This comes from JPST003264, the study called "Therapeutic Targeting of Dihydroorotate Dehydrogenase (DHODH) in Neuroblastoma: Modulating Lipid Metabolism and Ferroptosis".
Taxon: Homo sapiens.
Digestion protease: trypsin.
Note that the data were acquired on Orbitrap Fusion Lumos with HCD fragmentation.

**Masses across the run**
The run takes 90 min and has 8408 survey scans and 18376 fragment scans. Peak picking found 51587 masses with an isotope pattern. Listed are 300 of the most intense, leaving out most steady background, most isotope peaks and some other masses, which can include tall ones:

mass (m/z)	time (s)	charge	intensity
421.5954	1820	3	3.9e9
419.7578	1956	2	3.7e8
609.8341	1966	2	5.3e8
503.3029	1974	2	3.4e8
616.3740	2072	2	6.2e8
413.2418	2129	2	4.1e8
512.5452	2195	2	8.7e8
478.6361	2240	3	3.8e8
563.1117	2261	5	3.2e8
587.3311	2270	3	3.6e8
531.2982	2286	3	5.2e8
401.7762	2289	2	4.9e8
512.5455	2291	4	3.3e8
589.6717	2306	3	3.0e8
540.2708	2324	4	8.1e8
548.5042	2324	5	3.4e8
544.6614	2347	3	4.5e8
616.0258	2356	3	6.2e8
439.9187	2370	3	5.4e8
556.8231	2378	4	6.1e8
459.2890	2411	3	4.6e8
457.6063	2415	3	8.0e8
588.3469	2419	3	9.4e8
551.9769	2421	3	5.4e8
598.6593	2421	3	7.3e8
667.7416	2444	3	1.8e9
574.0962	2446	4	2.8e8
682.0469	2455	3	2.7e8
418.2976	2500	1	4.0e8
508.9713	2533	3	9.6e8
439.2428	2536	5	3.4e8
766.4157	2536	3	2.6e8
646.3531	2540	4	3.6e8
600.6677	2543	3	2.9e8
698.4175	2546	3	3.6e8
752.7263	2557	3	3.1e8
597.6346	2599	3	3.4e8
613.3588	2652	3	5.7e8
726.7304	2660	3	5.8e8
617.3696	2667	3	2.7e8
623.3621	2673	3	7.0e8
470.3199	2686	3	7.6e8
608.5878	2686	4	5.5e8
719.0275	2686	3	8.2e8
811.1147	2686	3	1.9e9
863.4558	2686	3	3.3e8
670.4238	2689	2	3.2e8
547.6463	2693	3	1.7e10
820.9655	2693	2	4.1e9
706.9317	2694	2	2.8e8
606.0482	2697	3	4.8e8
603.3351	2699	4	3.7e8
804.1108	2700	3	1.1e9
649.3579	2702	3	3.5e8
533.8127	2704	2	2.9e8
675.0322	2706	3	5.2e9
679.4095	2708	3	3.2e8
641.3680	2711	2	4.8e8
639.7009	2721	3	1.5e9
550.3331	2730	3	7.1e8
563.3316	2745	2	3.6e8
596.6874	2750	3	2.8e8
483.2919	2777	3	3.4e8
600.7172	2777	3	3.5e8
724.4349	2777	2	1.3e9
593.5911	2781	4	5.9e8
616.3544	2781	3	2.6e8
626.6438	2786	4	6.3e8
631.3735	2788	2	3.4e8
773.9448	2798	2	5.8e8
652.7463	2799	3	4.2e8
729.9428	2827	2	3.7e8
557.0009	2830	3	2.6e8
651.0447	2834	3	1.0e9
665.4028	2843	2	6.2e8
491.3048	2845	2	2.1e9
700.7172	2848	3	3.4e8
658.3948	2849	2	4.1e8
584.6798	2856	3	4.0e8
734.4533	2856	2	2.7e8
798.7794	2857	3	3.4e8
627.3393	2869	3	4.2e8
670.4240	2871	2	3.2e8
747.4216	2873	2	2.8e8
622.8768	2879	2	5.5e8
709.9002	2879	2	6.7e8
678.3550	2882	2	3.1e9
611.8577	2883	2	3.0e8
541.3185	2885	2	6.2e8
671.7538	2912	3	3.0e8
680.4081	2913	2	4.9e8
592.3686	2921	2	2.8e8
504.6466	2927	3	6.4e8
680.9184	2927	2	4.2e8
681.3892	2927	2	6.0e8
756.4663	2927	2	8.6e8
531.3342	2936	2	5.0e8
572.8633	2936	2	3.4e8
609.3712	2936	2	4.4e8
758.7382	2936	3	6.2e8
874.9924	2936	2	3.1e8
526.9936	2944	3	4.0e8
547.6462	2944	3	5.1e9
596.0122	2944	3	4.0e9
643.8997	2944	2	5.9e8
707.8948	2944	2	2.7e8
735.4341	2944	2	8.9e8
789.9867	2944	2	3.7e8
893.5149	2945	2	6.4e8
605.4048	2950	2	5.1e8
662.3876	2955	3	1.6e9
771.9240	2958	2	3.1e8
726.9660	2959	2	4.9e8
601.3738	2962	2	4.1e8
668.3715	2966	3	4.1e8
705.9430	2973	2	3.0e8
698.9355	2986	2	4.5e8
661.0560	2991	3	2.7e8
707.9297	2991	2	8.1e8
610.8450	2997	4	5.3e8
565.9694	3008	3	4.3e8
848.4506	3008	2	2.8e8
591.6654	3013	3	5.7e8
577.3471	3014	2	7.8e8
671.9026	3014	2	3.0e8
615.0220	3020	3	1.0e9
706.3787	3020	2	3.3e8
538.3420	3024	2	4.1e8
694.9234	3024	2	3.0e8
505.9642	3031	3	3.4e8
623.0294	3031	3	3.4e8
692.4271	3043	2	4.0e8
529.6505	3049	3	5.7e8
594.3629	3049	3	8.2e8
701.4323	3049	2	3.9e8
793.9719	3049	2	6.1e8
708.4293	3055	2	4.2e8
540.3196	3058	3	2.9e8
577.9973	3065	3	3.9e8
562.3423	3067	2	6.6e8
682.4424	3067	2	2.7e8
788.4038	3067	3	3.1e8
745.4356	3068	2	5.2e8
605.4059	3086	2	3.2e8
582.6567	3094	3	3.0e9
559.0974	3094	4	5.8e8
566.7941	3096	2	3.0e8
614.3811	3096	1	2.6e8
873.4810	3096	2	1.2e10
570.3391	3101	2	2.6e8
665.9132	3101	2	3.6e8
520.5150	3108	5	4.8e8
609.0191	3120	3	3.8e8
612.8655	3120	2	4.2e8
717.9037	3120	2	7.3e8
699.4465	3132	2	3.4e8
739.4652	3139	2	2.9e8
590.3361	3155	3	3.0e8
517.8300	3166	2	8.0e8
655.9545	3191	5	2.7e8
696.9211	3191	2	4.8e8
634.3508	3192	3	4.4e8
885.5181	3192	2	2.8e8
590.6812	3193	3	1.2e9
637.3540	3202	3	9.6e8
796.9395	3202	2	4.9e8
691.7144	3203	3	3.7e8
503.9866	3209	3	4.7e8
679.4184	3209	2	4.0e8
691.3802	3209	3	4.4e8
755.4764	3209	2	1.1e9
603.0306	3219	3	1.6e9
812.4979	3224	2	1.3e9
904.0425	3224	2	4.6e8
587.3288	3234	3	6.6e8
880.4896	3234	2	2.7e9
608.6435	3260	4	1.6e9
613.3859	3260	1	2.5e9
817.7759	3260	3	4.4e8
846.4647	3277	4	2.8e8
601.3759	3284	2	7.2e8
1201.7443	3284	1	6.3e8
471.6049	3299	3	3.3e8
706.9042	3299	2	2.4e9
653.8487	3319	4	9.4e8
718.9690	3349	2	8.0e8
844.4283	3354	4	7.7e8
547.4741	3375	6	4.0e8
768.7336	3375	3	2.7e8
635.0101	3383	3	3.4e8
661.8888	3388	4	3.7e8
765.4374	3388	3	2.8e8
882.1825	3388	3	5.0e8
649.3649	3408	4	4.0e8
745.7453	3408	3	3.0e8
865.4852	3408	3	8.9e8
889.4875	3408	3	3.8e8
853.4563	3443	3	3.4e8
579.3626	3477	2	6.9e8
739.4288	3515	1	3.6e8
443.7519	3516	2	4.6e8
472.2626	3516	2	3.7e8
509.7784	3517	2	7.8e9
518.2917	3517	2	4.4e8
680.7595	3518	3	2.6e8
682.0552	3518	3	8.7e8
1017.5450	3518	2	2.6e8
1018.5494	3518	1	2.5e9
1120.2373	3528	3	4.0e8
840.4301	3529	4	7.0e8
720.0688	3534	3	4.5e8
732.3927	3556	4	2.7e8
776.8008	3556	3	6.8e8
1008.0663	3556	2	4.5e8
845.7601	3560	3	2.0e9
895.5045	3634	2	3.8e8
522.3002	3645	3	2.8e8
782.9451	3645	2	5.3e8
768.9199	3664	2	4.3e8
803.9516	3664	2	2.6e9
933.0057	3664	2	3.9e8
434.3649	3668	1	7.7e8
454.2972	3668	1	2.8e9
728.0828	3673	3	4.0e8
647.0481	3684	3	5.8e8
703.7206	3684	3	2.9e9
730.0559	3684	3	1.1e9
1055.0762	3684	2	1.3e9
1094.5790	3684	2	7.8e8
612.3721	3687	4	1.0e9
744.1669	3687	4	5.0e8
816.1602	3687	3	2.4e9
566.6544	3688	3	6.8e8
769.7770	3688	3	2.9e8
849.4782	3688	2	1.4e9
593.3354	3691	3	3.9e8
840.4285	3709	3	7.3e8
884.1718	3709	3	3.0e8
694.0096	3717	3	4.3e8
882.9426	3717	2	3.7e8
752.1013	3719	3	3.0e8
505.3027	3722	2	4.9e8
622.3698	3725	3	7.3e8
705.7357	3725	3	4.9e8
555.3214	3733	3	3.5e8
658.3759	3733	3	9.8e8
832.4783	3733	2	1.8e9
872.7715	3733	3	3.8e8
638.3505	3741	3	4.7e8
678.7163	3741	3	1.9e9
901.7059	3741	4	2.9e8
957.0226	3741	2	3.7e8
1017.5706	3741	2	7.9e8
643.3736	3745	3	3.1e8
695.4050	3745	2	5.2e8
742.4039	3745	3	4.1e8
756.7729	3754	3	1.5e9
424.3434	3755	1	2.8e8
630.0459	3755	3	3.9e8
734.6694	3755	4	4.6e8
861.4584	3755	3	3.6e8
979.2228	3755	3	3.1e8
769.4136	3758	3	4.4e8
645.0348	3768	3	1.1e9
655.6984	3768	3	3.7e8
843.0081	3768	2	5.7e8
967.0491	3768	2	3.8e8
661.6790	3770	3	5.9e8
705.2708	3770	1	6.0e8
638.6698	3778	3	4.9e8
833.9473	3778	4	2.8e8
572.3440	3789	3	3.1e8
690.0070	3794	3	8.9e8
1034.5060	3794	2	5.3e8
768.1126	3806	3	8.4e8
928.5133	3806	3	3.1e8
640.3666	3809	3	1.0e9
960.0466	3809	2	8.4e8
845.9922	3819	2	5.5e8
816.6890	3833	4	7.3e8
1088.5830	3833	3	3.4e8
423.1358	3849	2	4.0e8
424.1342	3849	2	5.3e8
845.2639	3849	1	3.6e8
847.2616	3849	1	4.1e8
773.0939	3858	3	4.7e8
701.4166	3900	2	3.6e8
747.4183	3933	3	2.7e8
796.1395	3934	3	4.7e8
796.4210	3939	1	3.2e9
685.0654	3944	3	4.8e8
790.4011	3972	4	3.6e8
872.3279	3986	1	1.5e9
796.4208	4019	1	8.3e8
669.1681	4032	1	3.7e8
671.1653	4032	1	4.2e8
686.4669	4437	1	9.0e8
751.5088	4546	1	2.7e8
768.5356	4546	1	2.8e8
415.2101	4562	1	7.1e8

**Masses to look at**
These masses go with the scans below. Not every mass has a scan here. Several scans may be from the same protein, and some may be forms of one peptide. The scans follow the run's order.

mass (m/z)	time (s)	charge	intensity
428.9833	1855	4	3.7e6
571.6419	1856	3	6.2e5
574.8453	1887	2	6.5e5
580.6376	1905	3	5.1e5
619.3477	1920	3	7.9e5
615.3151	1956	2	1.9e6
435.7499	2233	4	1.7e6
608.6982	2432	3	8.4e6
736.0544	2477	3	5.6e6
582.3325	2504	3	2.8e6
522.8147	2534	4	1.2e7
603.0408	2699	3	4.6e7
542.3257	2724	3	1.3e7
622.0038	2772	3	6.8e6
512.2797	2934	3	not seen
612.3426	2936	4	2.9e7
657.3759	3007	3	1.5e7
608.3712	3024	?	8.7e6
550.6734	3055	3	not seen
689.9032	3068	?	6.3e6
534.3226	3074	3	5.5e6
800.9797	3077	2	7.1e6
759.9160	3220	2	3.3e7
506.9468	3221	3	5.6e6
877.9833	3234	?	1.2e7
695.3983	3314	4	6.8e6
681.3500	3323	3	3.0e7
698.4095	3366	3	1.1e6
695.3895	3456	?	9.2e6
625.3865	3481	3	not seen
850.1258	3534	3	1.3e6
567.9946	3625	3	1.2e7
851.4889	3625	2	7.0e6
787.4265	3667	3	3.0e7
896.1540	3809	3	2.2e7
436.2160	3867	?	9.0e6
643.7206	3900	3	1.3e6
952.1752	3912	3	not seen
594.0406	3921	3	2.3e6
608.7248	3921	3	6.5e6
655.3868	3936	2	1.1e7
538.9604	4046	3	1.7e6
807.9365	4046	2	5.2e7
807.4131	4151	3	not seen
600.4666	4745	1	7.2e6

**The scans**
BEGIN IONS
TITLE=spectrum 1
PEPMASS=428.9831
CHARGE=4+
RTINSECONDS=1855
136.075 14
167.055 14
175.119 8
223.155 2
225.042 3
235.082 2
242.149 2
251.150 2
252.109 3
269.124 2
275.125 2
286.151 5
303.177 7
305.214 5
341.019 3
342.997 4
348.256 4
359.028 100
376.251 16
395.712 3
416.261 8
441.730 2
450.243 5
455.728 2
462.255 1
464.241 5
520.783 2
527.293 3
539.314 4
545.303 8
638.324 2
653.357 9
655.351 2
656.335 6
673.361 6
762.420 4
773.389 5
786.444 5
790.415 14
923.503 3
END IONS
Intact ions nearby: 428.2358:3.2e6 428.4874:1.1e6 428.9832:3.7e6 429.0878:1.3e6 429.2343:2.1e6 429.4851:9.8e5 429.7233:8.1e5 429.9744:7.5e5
Leading candidate: [+304.2071]-AYNHHIQELQR (confident, 99%)
From: Vacuolar protein sorting-associated protein 18 homolog (VPS18, Q9P253)
Fragment ions:
mz,ion
376.251,b1+
136.075,Imm-Y
790.415,b4+
653.357,b3+
175.119,y1+
545.303,y4+
416.261,y3+
303.177,y2+
673.361,y5+
656.335,y5-NH3+
464.241,b5++
305.214,intact tag
786.444,y6+
286.151,y2-NH3+
773.389,b4-NH3+
762.420,a4+
348.256,a1+
539.314,b2+
923.503,y7+
527.293,y4-H2O+
395.712,b4++
252.109,int. NH
223.155,int. HI-CO
275.125,int. HH
520.783,b6++
242.149,int. IQ
655.351,y5-H2O+
455.728,b5-NH3++
251.150,int. HI
462.255,y7++

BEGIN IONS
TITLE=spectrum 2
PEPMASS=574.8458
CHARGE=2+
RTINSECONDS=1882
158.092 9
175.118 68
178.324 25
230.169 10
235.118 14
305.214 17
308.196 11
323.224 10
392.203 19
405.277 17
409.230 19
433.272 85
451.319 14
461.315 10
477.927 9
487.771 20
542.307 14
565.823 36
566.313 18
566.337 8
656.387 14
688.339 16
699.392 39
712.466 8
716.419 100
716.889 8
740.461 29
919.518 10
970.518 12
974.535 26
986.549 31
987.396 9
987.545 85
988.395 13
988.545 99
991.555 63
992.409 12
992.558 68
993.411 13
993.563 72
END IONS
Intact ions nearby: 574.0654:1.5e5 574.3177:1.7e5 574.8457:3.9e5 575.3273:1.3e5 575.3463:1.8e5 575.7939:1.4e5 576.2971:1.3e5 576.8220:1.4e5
Leading candidate: [+304.2071]-QPPLPHR (leaning, 65%)
From: KH domain-containing, RNA-binding, signal transduction-associated protein 1 (KHDRBS1, Q07666), if the peptide is right
Fragment ions:
mz,ion
716.419,y6+
433.272,b1+
175.118,y1+
699.392,y6-NH3+
740.461,b4+
409.230,y3+
392.203,y3-NH3+
305.214,intact tag
405.277,a1+
542.307,int. PPLPH
308.196,int. PPL
158.092,y1-NH3+
712.466,a4+
566.337,prec-NH3++

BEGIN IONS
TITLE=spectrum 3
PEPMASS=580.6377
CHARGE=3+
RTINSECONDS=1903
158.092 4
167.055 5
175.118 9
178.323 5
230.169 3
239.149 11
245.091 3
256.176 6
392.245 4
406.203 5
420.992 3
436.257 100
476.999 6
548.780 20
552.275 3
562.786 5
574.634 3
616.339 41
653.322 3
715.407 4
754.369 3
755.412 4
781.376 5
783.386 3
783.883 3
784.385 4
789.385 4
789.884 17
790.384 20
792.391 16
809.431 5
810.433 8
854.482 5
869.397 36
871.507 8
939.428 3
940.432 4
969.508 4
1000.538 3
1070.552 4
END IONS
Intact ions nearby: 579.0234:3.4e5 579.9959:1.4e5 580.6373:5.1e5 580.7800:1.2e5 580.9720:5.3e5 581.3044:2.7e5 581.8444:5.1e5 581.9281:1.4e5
Leading candidate: [+304.2071]-SC[+57.0215]TTDVRPISGSR (confident, 99%)
From: Tripartite motif-containing protein 26 (TRIM26, Q12899)
Fragment ions:
mz,ion
436.257,y8++
616.339,y6+
869.397,b5+
175.118,y1+
871.507,y8+
256.176,int. VR
406.203,y4+
562.786,b7++
854.482,y8-NH3+
755.412,y7-NH3+
392.245,b1+
1070.552,y10-NH3+
969.508,y9-NH3+
158.092,y1-NH3+
653.322,b3+
754.369,b4+
552.275,b2+
574.634,prec-H2O+++

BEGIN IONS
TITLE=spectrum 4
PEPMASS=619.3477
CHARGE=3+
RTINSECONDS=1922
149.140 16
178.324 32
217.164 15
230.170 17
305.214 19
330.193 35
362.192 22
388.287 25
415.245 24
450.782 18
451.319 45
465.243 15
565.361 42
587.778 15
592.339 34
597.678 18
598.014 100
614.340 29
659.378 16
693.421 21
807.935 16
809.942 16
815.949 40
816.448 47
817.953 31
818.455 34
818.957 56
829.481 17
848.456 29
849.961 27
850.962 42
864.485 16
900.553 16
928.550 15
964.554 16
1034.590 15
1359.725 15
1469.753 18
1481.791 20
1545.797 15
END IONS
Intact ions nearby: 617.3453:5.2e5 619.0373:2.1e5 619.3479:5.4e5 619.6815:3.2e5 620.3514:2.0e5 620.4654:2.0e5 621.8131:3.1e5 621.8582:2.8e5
Leading candidate: [+304.2071]-RM[+15.9949]DVAVGNQNK[+304.2071] (confident, 99%)
From: [F-actin]-monooxygenase MICAL3 (MICAL3, Q7RTP6)
Fragment ions:
mz,ion
598.014,prec-CH4SO+++
451.319,y1+
565.361,y2+
362.192,b3++
693.421,y3+
305.214,intact tag
829.481,b5-CH4SO+
864.485,y5+
659.378,b3-CH4SO+
928.550,b6-CH4SO+
1034.590,y7+

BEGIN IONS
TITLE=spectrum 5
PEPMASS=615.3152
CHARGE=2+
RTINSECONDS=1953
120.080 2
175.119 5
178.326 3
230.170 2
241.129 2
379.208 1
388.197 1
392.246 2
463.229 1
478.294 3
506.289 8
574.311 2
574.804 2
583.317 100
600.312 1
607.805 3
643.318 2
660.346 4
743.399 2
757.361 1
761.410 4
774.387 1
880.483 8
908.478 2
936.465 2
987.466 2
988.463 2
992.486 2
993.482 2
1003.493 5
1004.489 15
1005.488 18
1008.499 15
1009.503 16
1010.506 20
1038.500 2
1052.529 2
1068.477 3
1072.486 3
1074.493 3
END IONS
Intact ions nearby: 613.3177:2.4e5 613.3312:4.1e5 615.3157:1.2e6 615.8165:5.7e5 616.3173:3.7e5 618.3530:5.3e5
Leading candidate: [+304.2071]-SNPGTFM[+15.9949]R (fairly confident, 90%)
From: A-kinase anchor protein 8 (AKAP8, O43823)
Fragment ions:
mz,ion
583.317,prec-CH4SO++
506.289,b2+
880.483,a6+
175.119,y1+
660.346,y6-CH4SO+
761.410,b5+
478.294,a2+
908.478,b6+
120.080,Imm-F
743.399,b5-H2O+
392.246,b1+
774.387,y7-CH4SO+

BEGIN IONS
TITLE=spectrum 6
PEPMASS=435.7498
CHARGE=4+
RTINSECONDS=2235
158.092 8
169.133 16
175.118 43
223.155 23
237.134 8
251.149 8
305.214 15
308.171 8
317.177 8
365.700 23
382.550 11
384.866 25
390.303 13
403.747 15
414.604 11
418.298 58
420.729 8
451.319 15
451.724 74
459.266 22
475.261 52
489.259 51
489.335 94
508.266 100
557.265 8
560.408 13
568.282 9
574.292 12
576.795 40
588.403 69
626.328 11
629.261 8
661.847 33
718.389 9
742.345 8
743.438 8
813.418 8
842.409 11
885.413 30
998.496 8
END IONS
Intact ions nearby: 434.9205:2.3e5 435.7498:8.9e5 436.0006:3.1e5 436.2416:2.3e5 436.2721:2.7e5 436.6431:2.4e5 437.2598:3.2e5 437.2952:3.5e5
Leading candidate: [+304.2071]-IAVHIGDRDNAVR (confident, 99%)
From: Cytoskeleton-associated protein 5 (CKAP5, Q14008)
Fragment ions:
mz,ion
508.266,y9++
489.335,b2+
451.724,y8++
588.403,b3+
418.298,b1+
175.118,y1+
576.795,y10++
661.847,y12++
885.413,y8-NH3+
384.866,y10+++
365.700,y6++
223.155,int. HI-CO
459.266,y4+
305.214,intact tag
390.303,a1+
560.408,a3+
574.292,y5+
626.328,y11++
568.282,y10-NH3++
158.092,y1-NH3+
251.149,int. HI
237.134,int. VH
998.496,y9-NH3+
308.171,int. AVH
557.265,y5-NH3+

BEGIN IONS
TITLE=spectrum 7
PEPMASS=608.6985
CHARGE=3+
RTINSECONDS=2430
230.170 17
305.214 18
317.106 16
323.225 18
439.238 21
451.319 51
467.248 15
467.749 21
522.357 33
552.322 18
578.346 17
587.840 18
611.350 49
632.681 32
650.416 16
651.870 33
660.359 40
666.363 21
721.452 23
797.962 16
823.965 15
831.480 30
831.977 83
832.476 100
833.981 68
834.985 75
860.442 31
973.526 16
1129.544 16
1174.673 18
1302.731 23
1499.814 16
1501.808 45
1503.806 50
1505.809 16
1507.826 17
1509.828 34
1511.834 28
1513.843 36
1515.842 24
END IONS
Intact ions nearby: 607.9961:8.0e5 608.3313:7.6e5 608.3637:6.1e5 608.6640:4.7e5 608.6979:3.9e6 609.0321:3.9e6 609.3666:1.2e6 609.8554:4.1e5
Leading candidate: [+304.2071]-ASREEILAQAK[+304.2071] (confident, 99%)
From: Myosin-9 (MYH9, P35579)
Fragment ions:
mz,ion
451.319,y1+
651.870,b9++
522.357,y2+
860.442,b5-NH3+
721.452,y4+
1302.731,b9+
439.238,b5++
1174.673,b8+
305.214,intact tag
587.840,b8++
552.322,b7++
973.526,b6-NH3+
650.416,y3+

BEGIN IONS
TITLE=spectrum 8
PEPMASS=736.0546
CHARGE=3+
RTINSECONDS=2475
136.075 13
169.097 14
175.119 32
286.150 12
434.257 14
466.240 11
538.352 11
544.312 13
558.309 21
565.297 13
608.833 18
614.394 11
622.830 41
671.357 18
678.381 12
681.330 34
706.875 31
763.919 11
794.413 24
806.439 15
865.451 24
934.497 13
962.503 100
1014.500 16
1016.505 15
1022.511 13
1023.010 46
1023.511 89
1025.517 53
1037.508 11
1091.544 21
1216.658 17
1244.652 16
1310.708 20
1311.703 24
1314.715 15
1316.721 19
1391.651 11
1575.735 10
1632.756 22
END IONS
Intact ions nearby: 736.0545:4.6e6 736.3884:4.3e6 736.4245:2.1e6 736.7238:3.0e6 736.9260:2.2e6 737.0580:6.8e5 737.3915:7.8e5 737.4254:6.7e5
Leading candidate: [+304.2071]-LRGPSGGGEEPALSQYQR (confident, 99%)
From: Nuclear pore complex protein Nup88 (NUP88, Q99567)
Fragment ions:
mz,ion
962.503,y8+
622.830,b10++
681.330,y5+
175.119,y1+
706.875,b12++
794.413,y6+
865.451,y7+
1632.756,y16+
558.309,b9++
1091.544,y9+
671.357,b11++
1216.658,a10+
1244.652,b10+
169.097,int. PA
136.075,Imm-Y
286.150,y2-NH3+
614.394,b3-NH3+
466.240,y3+
1391.651,y13+
1575.735,y15+

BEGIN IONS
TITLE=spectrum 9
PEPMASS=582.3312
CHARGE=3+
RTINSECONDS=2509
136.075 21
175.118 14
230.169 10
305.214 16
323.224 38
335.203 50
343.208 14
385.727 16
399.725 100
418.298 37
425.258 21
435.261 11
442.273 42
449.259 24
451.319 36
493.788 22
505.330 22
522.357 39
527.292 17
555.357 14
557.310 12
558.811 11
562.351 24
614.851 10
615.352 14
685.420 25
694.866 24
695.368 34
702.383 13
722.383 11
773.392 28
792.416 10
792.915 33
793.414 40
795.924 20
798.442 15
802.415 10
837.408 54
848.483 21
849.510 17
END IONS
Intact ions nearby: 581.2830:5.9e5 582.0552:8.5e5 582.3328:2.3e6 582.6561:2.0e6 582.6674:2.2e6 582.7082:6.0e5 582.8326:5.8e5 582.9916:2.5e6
Leading candidate: [+304.2071]-HINEVYYAK[+304.2071] (confident, 99%)
From: Dual specificity tyrosine-phosphorylation-regulated kinase 1A (DYRK1A, Q13627) (or a close relative)
Fragment ions:
mz,ion
399.725,b4++
335.203,b3++
442.273,b1+
522.357,y2+
451.319,y1+
685.420,y3+
449.259,b5++
505.330,y2-NH3+
136.075,Imm-Y
848.483,y4+
305.214,intact tag
798.442,b4+
555.357,b2+

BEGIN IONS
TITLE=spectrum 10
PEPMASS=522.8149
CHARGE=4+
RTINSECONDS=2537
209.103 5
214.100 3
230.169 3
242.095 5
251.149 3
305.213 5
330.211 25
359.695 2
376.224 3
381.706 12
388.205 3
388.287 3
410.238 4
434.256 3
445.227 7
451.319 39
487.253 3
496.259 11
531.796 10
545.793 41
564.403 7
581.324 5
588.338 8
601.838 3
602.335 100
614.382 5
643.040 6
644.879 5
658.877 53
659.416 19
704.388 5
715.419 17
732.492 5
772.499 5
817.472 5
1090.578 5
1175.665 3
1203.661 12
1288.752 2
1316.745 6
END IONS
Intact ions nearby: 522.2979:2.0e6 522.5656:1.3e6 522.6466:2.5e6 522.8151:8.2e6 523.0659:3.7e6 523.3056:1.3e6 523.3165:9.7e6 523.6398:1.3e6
Leading candidate: [+304.2071]-ERGDQTVLILHAK[+304.2071] (confident, 99%)
From: Recombining binding protein suppressor of hairless (RBPJ, Q06330)
Fragment ions:
mz,ion
602.335,b8++
658.877,b9++
545.793,b7++
451.319,y1+
330.211,y3++
659.416,y3+
715.419,b10++
1203.661,b8+
381.706,b4++
496.259,b6++
1316.745,b9+
772.499,y4+
1090.578,b7+
209.103,int. HA
305.213,intact tag
434.256,b1+
251.149,int. LH
1175.665,a8+
487.253,b6-H2O++
1288.752,a9+

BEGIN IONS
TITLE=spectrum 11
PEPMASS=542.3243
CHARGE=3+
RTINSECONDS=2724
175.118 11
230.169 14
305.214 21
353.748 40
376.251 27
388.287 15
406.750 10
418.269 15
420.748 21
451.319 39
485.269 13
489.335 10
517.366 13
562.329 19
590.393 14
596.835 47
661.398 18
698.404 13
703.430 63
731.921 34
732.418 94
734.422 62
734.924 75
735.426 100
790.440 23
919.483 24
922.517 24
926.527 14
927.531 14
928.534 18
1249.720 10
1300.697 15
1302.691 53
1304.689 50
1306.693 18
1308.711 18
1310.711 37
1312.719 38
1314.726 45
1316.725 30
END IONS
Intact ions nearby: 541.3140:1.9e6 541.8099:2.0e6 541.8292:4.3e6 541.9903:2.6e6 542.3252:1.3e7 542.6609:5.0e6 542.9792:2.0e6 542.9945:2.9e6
Leading candidate: [+304.2071]-AWVEEVRK[+304.2071] (confident, 99%)
From: Nucleolar protein 10 (NOL10, Q9BSC4)
Fragment ions:
mz,ion
353.748,y3++
451.319,y1+
376.251,b1+
919.483,b5+
790.440,b4+
305.214,intact tag
562.329,b2+
661.398,b3+
418.269,y4++
590.393,y2-NH3+
1249.720,y7+

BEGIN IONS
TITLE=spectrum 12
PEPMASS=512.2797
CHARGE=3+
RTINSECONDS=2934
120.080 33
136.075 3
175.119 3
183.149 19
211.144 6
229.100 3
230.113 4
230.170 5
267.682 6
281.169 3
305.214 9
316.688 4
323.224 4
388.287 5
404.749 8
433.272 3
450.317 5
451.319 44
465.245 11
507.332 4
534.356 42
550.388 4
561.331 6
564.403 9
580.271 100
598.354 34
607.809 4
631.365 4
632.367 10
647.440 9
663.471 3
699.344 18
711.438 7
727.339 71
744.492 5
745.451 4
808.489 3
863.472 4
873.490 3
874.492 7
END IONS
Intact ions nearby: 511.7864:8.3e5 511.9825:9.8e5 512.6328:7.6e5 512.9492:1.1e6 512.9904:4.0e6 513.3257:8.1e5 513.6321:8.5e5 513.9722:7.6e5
Leading candidate: [+304.2071]-C[+57.0215]DFPIM[+15.9949]K[+304.2071] (confident, 99%)
From: Lactoylglutathione lyase (GLO1, Q04760)
Fragment ions:
mz,ion
580.271,b2+
727.339,b3+
451.319,y1+
534.356,y2-CH4SO+
598.354,y2+
120.080,Imm-F
183.149,int. PI-CO
699.344,a3+
465.245,b1+
647.440,y3-CH4SO+
305.214,intact tag
404.749,y4++
711.438,y3+
211.144,int. PI
744.492,y4-CH4SO+
808.489,y4+

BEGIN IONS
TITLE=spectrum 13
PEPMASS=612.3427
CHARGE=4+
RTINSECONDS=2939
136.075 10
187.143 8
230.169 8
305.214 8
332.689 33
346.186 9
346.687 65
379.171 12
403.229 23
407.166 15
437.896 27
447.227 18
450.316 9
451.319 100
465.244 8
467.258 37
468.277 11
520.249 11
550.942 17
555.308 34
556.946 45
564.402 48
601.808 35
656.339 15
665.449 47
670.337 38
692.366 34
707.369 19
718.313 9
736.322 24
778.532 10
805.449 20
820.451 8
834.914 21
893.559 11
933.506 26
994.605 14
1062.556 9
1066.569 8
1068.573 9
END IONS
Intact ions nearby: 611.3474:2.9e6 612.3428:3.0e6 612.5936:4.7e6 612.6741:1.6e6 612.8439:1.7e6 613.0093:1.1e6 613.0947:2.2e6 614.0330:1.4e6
Leading candidate: [+304.2071]-YSHLQPGDHLTDITLK[+304.2071] (confident, 99%)
From: Lysine--tRNA ligase (KARS1, Q15046)
Fragment ions:
mz,ion
451.319,y1+
346.687,b3++
564.402,y2+
665.449,y3+
556.946,b12+++
670.337,b9++
467.258,b5++
601.808,b8++
692.366,b3+
555.308,b2+
933.506,b5+
403.229,b4++
834.914,b12++
805.449,b4+
447.227,b9+++
407.166,int. PGDH
994.605,y6+
893.559,y5+
520.249,int. PGDHL
468.277,b1+
136.075,Imm-Y
778.532,y4+
305.214,intact tag

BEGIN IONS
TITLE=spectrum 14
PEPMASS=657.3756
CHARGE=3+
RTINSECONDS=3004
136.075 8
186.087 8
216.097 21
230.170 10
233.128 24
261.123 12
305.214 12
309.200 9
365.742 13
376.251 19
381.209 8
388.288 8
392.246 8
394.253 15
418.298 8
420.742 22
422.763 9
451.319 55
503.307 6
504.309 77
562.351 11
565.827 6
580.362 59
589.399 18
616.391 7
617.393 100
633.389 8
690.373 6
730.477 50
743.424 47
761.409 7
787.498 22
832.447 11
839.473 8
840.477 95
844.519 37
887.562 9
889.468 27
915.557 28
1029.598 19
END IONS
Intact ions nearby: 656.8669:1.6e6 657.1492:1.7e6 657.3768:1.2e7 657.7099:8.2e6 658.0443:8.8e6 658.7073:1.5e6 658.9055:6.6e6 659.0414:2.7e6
Leading candidate: [+304.2071]-AQILGGANTPYEK[+304.2071] (confident, 99%)
From: Ubiquitin-conjugating enzyme E2 T (UBE2T, Q9NPD8)
Fragment ions:
mz,ion
617.393,b3+
840.477,y4+
504.309,b2+
580.362,y2+
451.319,y1+
730.477,b4+
743.424,y3+
844.519,b6+
915.557,b7+
233.128,int. PY-CO
420.742,y4++
787.498,b5+
216.097,int. NT
376.251,b1+
1029.598,b8+
589.399,a3+
305.214,intact tag
261.123,int. PY
562.351,y2-H2O+
887.562,a7+
136.075,Imm-Y
186.087,int. AN

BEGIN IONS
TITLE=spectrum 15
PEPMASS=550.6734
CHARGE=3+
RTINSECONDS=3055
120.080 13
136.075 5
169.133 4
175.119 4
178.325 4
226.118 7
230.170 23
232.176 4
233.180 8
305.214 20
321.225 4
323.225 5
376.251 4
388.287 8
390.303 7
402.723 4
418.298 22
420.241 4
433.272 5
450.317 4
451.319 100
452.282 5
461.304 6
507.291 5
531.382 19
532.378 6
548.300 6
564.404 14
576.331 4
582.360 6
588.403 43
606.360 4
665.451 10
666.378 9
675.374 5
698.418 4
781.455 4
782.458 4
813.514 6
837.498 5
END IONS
Leading candidate: [+304.2071]-ILGPQGN[+0.9840]TIK[+304.2071] (fairly confident, 95%)
From: KH domain-containing, RNA-binding, signal transduction-associated protein 1 (KHDRBS1, Q07666)
Fragment ions:
mz,ion
451.319,y1+
588.403,b3+
418.298,b1+
305.214,intact tag
531.382,b2+
564.404,y2+
665.451,y3+
390.303,a1+
226.118,int. PQ
813.514,b5+
837.498,y5+

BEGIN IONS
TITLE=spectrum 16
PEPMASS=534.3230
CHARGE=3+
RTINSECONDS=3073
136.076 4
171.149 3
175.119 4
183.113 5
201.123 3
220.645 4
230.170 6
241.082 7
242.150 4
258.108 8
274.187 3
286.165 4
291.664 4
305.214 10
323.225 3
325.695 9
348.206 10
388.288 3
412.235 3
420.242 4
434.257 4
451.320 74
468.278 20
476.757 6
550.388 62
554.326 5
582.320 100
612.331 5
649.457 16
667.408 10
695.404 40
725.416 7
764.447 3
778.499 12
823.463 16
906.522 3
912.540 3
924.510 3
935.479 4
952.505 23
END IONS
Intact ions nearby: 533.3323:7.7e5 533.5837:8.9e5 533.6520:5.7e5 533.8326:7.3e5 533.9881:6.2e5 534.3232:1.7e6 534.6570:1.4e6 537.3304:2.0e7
Leading candidate: [+304.2071]-YNLQEVVK[+304.2071] (confident, 99%)
From: THUMP domain-containing protein 1 (THUMPD1, Q9NXG2)
Fragment ions:
mz,ion
582.320,b2+
451.320,y1+
550.388,y2+
695.404,b3+
952.505,b5+
468.278,b1+
823.463,b4+
649.457,y3+
778.499,y4+
667.408,a3+
305.214,intact tag
258.108,int. QE
554.326,a2+
935.479,b5-NH3+
136.076,Imm-Y
242.150,int. LQ
924.510,a5+

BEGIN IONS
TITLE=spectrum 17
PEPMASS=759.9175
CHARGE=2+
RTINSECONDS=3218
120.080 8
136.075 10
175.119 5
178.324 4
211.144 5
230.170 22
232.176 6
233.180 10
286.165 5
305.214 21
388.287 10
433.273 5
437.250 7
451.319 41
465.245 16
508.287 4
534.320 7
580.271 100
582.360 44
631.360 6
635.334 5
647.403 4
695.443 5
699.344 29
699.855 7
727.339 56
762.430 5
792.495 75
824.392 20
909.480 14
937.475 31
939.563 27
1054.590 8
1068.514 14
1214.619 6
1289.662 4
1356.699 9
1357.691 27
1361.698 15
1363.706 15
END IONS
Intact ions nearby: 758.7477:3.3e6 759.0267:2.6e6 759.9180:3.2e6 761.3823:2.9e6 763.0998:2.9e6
Relative to scan 12, this peptide measures about 16.00 Da lighter. Shared peaks include that scan's b1+, b2+, b3+ and y1+. Shifted by that mass: that scan's y2+ to 582.360, y3+ to 695.443, y4+ to 792.495.
Leading candidate: [+304.2071]-C[+57.0215]DFPIMK[+304.2071] (confident, 99%)
From: Lactoylglutathione lyase (GLO1, Q04760)
Fragment ions:
mz,ion
580.271,b2+
792.495,y4+
727.339,b3+
582.360,y2+
451.319,y1+
937.475,b5+
699.344,a3+
939.563,y5+
305.214,intact tag
824.392,b4+
465.245,b1+
909.480,a5+
1068.514,b6+
1054.590,y6+
120.080,Imm-F
437.250,a1+
695.443,y3+
211.144,int. PI

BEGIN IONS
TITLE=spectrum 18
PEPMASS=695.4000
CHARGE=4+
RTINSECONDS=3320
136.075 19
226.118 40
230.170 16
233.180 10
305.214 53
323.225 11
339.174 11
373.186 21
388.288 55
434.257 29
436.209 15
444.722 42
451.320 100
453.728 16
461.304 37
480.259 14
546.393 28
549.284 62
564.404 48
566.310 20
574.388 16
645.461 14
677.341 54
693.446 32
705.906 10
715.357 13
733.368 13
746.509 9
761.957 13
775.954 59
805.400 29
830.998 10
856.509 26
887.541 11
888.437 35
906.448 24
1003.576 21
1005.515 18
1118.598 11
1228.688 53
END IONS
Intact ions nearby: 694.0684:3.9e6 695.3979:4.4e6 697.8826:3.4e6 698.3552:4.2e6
Leading candidate: [+304.2071]-EDQQTVLK[+304.2071]PQFYEIK[+304.2071] (confident, 99%)
From: Nucleolar protein 10 (NOL10, Q9BSC4)
Fragment ions:
mz,ion
451.320,y1+
549.284,b2+
775.954,b8++
677.341,b3+
305.214,intact tag
1228.688,y7+
564.404,y2+
226.118,int. PQ
888.437,b5-H2O+
693.446,y3+
434.257,b1+
805.400,b4+
546.393,y2-H2O+
856.509,y4+
906.448,b5+
373.186,int. PQF
1003.576,y5+
136.075,Imm-Y
1005.515,b6+
645.461,int. VLK[+304.2071]
1118.598,b7+
887.541,y9++
830.998,y8++
746.509,int. TVLK[+304.2071]

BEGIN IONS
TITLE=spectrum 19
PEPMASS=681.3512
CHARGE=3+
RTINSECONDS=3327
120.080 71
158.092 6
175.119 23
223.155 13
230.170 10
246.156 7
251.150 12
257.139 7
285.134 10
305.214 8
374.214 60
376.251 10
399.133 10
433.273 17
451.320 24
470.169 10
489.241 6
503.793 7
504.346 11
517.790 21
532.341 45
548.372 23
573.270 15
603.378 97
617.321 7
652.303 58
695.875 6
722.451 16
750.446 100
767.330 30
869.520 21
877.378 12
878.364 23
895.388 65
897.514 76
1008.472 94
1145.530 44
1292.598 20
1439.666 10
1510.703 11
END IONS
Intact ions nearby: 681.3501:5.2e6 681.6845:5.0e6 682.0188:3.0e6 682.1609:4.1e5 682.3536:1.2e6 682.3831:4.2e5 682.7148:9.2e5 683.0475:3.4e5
Leading candidate: [+304.2071]-AGVAFFHLQDYDQAR (confident, 99%)
From: Tetratricopeptide repeat protein 9C (TTC9C, Q8N5M4)
Fragment ions:
mz,ion
750.446,b5+
603.378,b4+
1008.472,y8+
897.514,b6+
120.080,Imm-F
895.388,y7+
374.214,y3+
652.303,y5+
532.341,b3+
1145.530,y9+
767.330,y6+
175.119,y1+
878.364,y7-NH3+
517.790,b7++
869.520,a6+
1292.598,y10+
433.273,b2+
722.451,a5+
573.270,y9++
223.155,int. HL-CO
251.150,int. HL
877.378,y7-H2O+
504.346,a3+
1510.703,y12+
1439.666,y11+
376.251,b1+
285.134,int. FH
305.214,intact tag
257.139,int. FH-CO
246.156,y2+
695.875,b10++
158.092,y1-NH3+
489.241,y4+

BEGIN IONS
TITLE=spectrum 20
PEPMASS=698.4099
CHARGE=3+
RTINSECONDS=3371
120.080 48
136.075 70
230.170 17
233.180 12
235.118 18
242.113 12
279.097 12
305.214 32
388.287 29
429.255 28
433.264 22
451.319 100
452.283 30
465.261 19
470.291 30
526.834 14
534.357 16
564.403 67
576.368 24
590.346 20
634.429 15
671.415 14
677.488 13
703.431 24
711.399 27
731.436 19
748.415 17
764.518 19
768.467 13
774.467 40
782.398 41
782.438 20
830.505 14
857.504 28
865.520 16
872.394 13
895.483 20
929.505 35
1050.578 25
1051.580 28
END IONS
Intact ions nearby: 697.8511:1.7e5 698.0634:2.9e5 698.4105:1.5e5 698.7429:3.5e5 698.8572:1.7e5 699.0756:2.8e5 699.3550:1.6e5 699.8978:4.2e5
Leading candidate: K[+304.2071]YDAFLASESLIK[+304.2071] (fairly confident, 85%) / [+304.2071]-KYDAFLASESLIK[+304.2071] (doubtful, 10%)
The site of the modification is ambiguous.
From: Large ribosomal subunit protein uL1 (RPL10A, P62906)
Fragment ions (top candidate):
mz,ion
451.319,y1+
136.075,Imm-Y
564.403,y2+
120.080,Imm-F
929.505,b5+
305.214,intact tag
711.399,b3+
782.438,b4+
764.518,y4+
465.261,b5++
677.488,y3+

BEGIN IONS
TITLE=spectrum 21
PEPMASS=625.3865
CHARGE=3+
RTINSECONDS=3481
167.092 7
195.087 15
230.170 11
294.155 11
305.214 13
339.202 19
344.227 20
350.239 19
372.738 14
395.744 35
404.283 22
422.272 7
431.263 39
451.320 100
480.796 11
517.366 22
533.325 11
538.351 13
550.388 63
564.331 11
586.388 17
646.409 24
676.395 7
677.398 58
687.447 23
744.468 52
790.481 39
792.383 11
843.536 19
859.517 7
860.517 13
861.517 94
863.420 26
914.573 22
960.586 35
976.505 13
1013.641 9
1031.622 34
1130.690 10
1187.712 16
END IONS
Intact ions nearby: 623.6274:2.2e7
Leading candidate: [+304.2071]-VLC[+57.0215]LAVAVGHVK[+304.2071] (confident, 99%)
From: Large ribosomal subunit protein uL1 (RPL10A, P62906)
Fragment ions:
mz,ion
451.320,y1+
861.517,b5+
550.388,y2+
677.398,b3+
744.468,y4+
790.481,b4+
960.586,b6+
1031.622,b7+
687.447,y3+
517.366,b2+
914.573,y6+
404.283,b1+
344.227,y3++
843.536,y5+
1187.712,b9+
195.087,int. GH
372.738,y4++
305.214,intact tag
294.155,int. VGH
1130.690,b8+
1013.641,y7+
167.092,int. GH-CO
422.272,y5++

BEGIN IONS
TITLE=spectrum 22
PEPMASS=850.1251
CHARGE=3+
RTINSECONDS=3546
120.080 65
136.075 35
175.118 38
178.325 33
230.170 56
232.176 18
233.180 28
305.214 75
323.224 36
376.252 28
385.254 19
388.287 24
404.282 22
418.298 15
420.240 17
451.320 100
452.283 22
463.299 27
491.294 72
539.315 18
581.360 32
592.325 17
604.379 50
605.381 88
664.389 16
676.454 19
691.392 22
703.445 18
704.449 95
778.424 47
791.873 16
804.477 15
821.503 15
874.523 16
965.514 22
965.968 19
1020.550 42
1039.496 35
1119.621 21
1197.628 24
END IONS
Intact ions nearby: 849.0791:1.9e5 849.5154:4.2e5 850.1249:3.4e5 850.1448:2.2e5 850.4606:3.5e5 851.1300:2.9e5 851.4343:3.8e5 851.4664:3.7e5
Leading candidate: [+304.2071]-WNFTTPRDEYIEQLK[+304.2071] (tentative, 60%)
From: Cytoskeleton-associated protein 5 (CKAP5, Q14008), if the peptide is right
Fragment ions:
mz,ion
451.320,y1+
305.214,intact tag
491.294,b1+
120.080,Imm-F
1020.550,y14-H2O++
136.075,Imm-Y
463.299,a1+
804.477,y4-NH3+
821.503,y4+

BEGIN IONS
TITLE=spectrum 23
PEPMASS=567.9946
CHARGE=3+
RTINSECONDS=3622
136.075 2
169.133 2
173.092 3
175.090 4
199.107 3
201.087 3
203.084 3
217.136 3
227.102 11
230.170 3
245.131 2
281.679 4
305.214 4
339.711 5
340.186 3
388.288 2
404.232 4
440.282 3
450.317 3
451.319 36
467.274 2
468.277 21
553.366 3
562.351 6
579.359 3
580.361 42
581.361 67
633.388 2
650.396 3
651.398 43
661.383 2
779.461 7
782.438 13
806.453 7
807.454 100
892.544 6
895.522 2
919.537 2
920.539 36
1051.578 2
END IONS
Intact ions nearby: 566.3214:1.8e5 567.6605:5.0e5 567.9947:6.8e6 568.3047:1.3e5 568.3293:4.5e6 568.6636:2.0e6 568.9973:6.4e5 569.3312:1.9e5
Leading candidate: [+304.2071]-YLPELMAEK[+304.2071] (confident, 99%)
From: KH domain-containing, RNA-binding, signal transduction-associated protein 1 (KHDRBS1, Q07666) (or a close relative)
Fragment ions:
mz,ion
807.454,b4+
581.361,b2+
651.398,y3+
580.361,y2+
920.539,b5+
451.319,y1+
468.277,b1+
782.438,y4+
227.102,int. PE
779.461,a4+
562.351,y2-H2O+
892.544,a5+
175.090,int. MA-CO
305.214,intact tag
281.679,y2-H2O++
340.186,int. LPE
553.366,a2+
203.084,int. MA
440.282,a1+
199.107,int. PE-CO
217.136,int. LM-CO
173.092,int. AE-CO
201.087,int. AE
633.388,y3-H2O+
895.522,y5+
245.131,int. LM
1051.578,b6+
136.075,Imm-Y

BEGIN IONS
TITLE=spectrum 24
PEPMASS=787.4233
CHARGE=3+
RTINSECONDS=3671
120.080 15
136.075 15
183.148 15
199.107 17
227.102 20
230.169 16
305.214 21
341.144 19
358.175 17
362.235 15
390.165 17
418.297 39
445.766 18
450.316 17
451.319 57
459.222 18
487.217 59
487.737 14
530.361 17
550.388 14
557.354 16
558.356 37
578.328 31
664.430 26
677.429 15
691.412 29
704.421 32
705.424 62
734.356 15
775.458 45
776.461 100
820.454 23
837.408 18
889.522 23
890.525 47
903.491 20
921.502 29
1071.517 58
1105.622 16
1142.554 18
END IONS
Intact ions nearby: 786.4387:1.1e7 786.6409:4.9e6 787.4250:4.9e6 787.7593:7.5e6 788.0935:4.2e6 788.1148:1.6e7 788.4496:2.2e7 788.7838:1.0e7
Leading candidate: [+304.2071]-C[+57.0215]LLETLALAPHEEYIQR (fairly confident, 95%) / [+304.2071]-LC[+57.0215]LETLALAPHEEYIQR (doubtful, 5%)
The order of two neighbouring residues is in doubt.
From: Protein O-mannosyl-transferase TMTC3 (TMTC3, Q6ZXV5)
Fragment ions (top candidate):
mz,ion
1071.517,y8+
578.328,b2+
921.502,b5+
691.412,b3+
820.454,b4+
305.214,intact tag
903.491,b5-H2O+
1142.554,y9+
837.408,y6+
1105.622,b7+
136.075,Imm-Y
487.737,y7++
Probably co-isolated: [+304.2071]-GPVFAPPYEPLPENVK[+304.2071]/3 at m/z 788.11, with y1+ 451.319, y2+ 550.388, b3+ 558.356, y3+ 664.430, b4+ 705.424, b5+ 776.461, y5+ 890.525

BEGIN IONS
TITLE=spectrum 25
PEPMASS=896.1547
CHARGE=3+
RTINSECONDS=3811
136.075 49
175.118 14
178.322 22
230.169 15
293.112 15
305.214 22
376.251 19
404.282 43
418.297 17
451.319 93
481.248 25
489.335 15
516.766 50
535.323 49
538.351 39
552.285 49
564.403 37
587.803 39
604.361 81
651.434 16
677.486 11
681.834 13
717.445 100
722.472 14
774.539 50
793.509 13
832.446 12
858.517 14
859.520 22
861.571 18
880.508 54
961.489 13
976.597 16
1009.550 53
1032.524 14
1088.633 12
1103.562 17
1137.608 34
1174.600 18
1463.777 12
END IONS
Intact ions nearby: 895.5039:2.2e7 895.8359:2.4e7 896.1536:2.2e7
Leading candidate: [+304.2071]-AIDIYEQVGTNAMDSPLLK[+304.2071] (confident, 99%)
From: Alpha-soluble NSF attachment protein (NAPA, P54920)
Fragment ions:
mz,ion
717.445,b4+
451.319,y1+
604.361,b3+
880.508,b5+
1009.550,b6+
774.539,y4+
136.075,Imm-Y
564.403,y2+
1137.608,b7+
305.214,intact tag
376.251,b1+
861.571,y5+
976.597,y6+
293.112,int. YE
489.335,b2+
677.486,y3+
Probably co-isolated: [+304.2071]-NINADEAAAMGAVYQAAALSK[+304.2071]/3 at m/z 896.48, with y2+ 538.351, y3+ 651.434, y4+ 722.472, y5+ 793.509, b5+ 832.446, b6+ 961.489, b7+ 1032.524, b8+ 1103.562, b9+ 1174.600

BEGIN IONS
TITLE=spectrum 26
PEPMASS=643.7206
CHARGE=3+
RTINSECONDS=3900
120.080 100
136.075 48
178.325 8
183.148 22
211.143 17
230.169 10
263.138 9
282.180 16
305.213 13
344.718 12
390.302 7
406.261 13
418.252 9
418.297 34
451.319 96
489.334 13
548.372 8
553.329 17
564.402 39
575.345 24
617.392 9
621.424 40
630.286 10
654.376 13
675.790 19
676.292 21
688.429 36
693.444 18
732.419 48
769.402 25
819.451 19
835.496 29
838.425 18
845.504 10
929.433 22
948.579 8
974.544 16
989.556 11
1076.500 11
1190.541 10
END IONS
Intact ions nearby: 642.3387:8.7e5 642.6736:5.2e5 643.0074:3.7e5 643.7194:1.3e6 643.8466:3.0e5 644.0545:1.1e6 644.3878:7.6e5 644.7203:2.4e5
Leading candidate: [+304.2071]-AAQLFLC[+57.0215]SLGLK[+304.2071] (confident, 99%)
From: Endoribonuclease Dicer (DICER1, Q9UPY3)
Fragment ions:
mz,ion
120.080,Imm-F
451.319,y1+
621.424,y3+
564.402,y2+
688.429,b4+
835.496,b5+
575.345,b3+
305.213,intact tag
948.579,b6+

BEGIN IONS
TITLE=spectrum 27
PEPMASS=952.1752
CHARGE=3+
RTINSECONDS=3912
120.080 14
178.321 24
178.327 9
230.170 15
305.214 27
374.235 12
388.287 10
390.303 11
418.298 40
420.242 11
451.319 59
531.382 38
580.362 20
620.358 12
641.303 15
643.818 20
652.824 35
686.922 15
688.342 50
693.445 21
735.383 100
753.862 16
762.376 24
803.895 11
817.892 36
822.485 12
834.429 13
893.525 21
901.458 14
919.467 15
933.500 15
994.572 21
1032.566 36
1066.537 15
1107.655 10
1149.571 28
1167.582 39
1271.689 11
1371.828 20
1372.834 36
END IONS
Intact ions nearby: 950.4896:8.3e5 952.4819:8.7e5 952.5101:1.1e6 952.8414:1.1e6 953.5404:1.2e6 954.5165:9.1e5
Leading candidate: [+304.2071]-DSLDPSFTHAMQLLTAEIEK[+304.2071] (confident, 99%)
From: KH domain-containing, RNA-binding, signal transduction-associated protein 1 (KHDRBS1, Q07666)
Fragment ions:
mz,ion
735.383,b4+
451.319,y1+
688.342,b10++
1167.582,b8+
817.892,b12++
652.824,b9++
1149.571,b8-H2O+
305.214,intact tag
893.525,y5+
994.572,y6+
693.445,y3+
643.818,b9-H2O++
580.362,y2+
753.862,b11++
1066.537,b7+
641.303,int. PSFTHA
919.467,b6+
901.458,b6-H2O+
120.080,Imm-F
620.358,b3+
822.485,y4+
420.242,b1+
1107.655,y7+

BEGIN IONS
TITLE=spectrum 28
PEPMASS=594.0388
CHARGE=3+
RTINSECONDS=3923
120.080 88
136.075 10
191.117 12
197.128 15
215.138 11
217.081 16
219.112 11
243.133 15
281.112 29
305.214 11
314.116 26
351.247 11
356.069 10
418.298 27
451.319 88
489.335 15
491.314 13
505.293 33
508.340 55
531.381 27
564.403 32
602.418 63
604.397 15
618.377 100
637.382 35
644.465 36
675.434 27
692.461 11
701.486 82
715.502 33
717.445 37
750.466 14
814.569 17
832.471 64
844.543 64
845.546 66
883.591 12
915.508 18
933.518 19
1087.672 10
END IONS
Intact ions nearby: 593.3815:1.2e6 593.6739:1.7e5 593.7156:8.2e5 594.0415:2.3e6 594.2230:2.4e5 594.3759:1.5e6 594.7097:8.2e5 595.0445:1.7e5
Leading candidate: [+304.2071]-LALVISELEGK[+304.2071] (confident, 99%)
From: Tripartite motif-containing protein 26 (TRIM26, Q12899)
Fragment ions:
mz,ion
451.319,y1+
701.486,b4+
602.418,b3+
508.340,y2+
637.382,y3+
418.298,b1+
814.569,b5+
489.335,b2+
750.466,y4+
491.314,y2-NH3+
883.591,b6-H2O+
305.214,intact tag
Probably co-isolated: [+304.2071]-ILLAELEQLK[+304.2071]/3 at m/z 593.38, with b2+ 531.381, y2+ 564.403, b3+ 644.465, y3+ 692.461, b4+ 715.502, b5+ 844.543

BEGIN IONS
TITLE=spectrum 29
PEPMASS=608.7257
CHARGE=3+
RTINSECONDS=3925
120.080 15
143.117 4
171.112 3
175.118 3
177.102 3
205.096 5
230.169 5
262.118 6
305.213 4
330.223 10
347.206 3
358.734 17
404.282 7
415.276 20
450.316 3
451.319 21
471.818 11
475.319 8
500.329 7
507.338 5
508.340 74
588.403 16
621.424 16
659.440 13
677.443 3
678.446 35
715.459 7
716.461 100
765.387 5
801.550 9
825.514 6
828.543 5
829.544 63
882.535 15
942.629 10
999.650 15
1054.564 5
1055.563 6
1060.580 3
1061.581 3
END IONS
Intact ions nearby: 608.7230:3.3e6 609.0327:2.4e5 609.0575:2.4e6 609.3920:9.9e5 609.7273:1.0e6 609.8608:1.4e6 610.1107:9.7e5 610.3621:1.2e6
Leading candidate: [+304.2071]-VALAGLLGFGLGK[+304.2071] (confident, 99%)
From: OCIA domain-containing protein 2 (OCIAD2, Q56VL3)
Fragment ions:
mz,ion
716.461,b5+
508.340,y2+
829.544,b6+
678.446,y4+
451.319,y1+
588.403,b3+
621.424,y3+
882.535,y6+
120.080,Imm-F
999.650,b8+
659.440,b4+
942.629,b7+
801.550,a6+
475.319,b2+
404.282,b1+
825.514,y5+
262.118,int. GFG
205.096,int. GF
305.213,intact tag
143.117,int. GL-CO
177.102,int. GF-CO
171.112,int. GL

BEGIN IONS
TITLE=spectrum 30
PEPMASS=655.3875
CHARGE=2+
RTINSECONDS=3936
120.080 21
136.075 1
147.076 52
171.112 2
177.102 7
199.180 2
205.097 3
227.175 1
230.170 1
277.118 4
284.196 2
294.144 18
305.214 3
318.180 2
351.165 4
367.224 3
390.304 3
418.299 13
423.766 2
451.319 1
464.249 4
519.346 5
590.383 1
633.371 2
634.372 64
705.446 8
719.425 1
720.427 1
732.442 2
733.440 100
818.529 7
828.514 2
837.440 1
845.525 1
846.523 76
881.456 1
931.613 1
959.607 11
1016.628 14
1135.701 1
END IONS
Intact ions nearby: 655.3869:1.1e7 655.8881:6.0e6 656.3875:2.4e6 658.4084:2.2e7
Leading candidate: [+304.2071]-ITDVIIGFQ (confident, 99%)
From: Myosin-9 (MYH9, P35579)
Fragment ions:
mz,ion
733.440,b4+
846.523,b5+
634.372,b3+
147.076,y1+
120.080,Imm-F
294.144,y2+
1016.628,b7+
418.299,b1+
959.607,b6+
705.446,a4+
818.529,a5+
177.102,int. GF-CO
519.346,b2+
351.165,y3+
464.249,y4+
277.118,y2-NH3+
390.304,a1+
205.097,int. GF
305.214,intact tag
199.180,int. II-CO
828.514,b5-H2O+
171.112,int. IG
318.180,int. IGF
284.196,int. IIG
931.613,a6+
227.175,int. II

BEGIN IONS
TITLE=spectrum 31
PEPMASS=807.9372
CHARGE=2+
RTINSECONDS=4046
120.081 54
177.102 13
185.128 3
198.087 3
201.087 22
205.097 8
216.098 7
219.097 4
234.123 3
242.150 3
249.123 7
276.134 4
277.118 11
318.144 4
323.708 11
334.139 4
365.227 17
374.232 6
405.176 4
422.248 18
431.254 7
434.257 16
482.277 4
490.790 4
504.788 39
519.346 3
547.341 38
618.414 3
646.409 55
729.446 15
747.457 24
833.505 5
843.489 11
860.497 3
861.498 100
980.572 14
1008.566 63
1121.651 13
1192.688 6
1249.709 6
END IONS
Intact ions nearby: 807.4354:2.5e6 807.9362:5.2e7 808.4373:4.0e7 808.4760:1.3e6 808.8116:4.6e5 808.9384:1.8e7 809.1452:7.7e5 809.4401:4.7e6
Leading candidate: [+304.2071]-EIVTNFLAGFEA (confident, 99%)
From: ATP synthase F(1) complex subunit alpha, mitochondrial (ATP5F1A, P25705)
Fragment ions:
mz,ion
861.498,b5+
1008.566,b6+
646.409,b3+
120.081,Imm-F
547.341,b2+
747.457,b4+
201.087,y2-H2O+
434.257,b1+
729.446,b4-H2O+
980.572,a6+
1121.651,b7+
177.102,int. GF-CO
843.489,b5-H2O+
277.118,int. FE
205.097,int. GF
216.098,int. TN
249.123,int. FE-CO
1249.709,b9+
1192.688,b8+
833.505,a5+
276.134,int. AGF
219.097,y2+
405.176,y4-H2O+
334.139,int. GFE
519.346,a2+
198.087,int. TN-H2O
242.150,int. LAG
618.414,a3+
185.128,int. LA

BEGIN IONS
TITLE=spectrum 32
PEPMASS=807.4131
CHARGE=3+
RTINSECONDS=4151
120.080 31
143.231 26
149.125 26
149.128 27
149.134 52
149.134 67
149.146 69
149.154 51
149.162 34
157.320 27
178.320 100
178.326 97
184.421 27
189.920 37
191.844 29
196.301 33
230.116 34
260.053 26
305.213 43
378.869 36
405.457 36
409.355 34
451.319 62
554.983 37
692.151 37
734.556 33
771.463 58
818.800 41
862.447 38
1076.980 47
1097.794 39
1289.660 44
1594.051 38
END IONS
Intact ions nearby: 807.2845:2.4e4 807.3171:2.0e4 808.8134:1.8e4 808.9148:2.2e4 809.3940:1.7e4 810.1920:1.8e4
Leading candidate: none found

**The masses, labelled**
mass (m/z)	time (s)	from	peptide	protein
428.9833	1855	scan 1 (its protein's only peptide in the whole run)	[+304.2071]-AYNHHIQELQR	VPS18 (rests on one peptide)
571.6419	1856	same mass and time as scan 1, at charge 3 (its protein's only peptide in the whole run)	[+304.2071]-AYNHHIQELQR	VPS18 (rests on one peptide)
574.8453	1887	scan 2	[+304.2071]-QPPLPHR (uncertain)	KHDRBS1, if the peptide is right
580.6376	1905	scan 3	[+304.2071]-SC[+57.0215]TTDVRPISGSR	TRIM26
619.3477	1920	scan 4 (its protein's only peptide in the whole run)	[+304.2071]-RM[+15.9949]DVAVGNQNK[+304.2071]	MICAL3 (rests on one peptide)
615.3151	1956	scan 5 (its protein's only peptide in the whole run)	[+304.2071]-SNPGTFM[+15.9949]R	AKAP8 (rests on one peptide)
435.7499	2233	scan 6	[+304.2071]-IAVHIGDRDNAVR	CKAP5
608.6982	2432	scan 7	[+304.2071]-ASREEILAQAK[+304.2071]	MYH9
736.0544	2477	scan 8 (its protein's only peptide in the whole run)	[+304.2071]-LRGPSGGGEEPALSQYQR	NUP88 (rests on one peptide)
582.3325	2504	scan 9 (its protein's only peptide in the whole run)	[+304.2071]-HINEVYYAK[+304.2071]	DYRK1A (or a close relative) (rests on one peptide)
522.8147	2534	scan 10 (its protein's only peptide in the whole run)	[+304.2071]-ERGDQTVLILHAK[+304.2071]	RBPJ (rests on one peptide)
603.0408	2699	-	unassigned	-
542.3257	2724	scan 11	[+304.2071]-AWVEEVRK[+304.2071]	NOL10
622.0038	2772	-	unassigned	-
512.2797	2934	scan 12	[+304.2071]-C[+57.0215]DFPIM[+15.9949]K[+304.2071]	GLO1
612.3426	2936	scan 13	[+304.2071]-YSHLQPGDHLTDITLK[+304.2071]	KARS1
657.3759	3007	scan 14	[+304.2071]-AQILGGANTPYEK[+304.2071]	UBE2T
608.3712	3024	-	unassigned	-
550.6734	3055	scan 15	[+304.2071]-ILGPQGN[+0.9840]TIK[+304.2071]	KHDRBS1
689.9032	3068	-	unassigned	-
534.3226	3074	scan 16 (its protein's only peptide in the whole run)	[+304.2071]-YNLQEVVK[+304.2071]	THUMPD1 (rests on one peptide)
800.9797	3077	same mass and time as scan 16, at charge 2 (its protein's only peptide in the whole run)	[+304.2071]-YNLQEVVK[+304.2071]	THUMPD1 (rests on one peptide)
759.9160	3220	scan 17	[+304.2071]-C[+57.0215]DFPIMK[+304.2071]	GLO1
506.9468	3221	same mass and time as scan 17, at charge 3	[+304.2071]-C[+57.0215]DFPIMK[+304.2071]	GLO1
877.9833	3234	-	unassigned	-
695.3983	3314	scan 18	[+304.2071]-EDQQTVLK[+304.2071]PQFYEIK[+304.2071]	NOL10
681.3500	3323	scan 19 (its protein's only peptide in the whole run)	[+304.2071]-AGVAFFHLQDYDQAR	TTC9C (rests on one peptide)
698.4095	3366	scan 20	K[+304.2071]YDAFLASESLIK[+304.2071] (site uncertain)	RPL10A
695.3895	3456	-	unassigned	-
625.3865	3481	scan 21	[+304.2071]-VLC[+57.0215]LAVAVGHVK[+304.2071]	RPL10A
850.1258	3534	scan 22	[+304.2071]-WNFTTPRDEYIEQLK[+304.2071] (uncertain)	CKAP5, if the peptide is right
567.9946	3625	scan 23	[+304.2071]-YLPELMAEK[+304.2071]	KHDRBS1 (or a close relative)
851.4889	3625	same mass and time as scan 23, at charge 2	[+304.2071]-YLPELMAEK[+304.2071]	KHDRBS1 (or a close relative)
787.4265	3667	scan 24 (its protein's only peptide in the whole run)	[+304.2071]-C[+57.0215]LLETLALAPHEEYIQR	TMTC3 (rests on one peptide)
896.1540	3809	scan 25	[+304.2071]-AIDIYEQVGTNAMDSPLLK[+304.2071]	NAPA
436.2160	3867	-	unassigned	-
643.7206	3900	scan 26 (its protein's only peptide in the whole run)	[+304.2071]-AAQLFLC[+57.0215]SLGLK[+304.2071]	DICER1 (rests on one peptide)
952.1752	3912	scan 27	[+304.2071]-DSLDPSFTHAMQLLTAEIEK[+304.2071]	KHDRBS1
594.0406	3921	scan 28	[+304.2071]-LALVISELEGK[+304.2071]	TRIM26
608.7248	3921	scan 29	[+304.2071]-VALAGLLGFGLGK[+304.2071]	OCIAD2
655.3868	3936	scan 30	[+304.2071]-ITDVIIGFQ	MYH9
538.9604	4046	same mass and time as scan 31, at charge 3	[+304.2071]-EIVTNFLAGFEA	ATP5F1A
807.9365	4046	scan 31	[+304.2071]-EIVTNFLAGFEA	ATP5F1A
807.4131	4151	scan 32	unassigned	-
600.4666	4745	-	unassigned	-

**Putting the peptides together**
- Scans 3 and 28: 2 peptides of Tripartite motif-containing protein 26 (TRIM26, Q12899). These scans cover residues 38-50 and 235-245 of its 539 residues.
- Scans 7 and 30: 2 peptides of Myosin-9 (MYH9, P35579). These scans cover residues 779-787 and 1659-1669 of its 1960 residues.
- Scans 11 and 18: 2 peptides of Nucleolar protein 10 (NOL10, Q9BSC4). These scans cover residues 556-563 and 582-596 of its 688 residues.
- Scans 15, 23 and 27: 3 peptides of KH domain-containing, RNA-binding, signal transduction-associated protein 1 (KHDRBS1, Q07666). These scans cover residues 103-131 and 176-185 of its 443 residues. 1 of the peptides could also come from a close relative. Scan 2 may belong here too.
- Scans 20 and 21: 2 peptides of Large ribosomal subunit protein uL1 (RPL10A, P62906). These scans cover residues 106-118 and 162-173 of its 217 residues.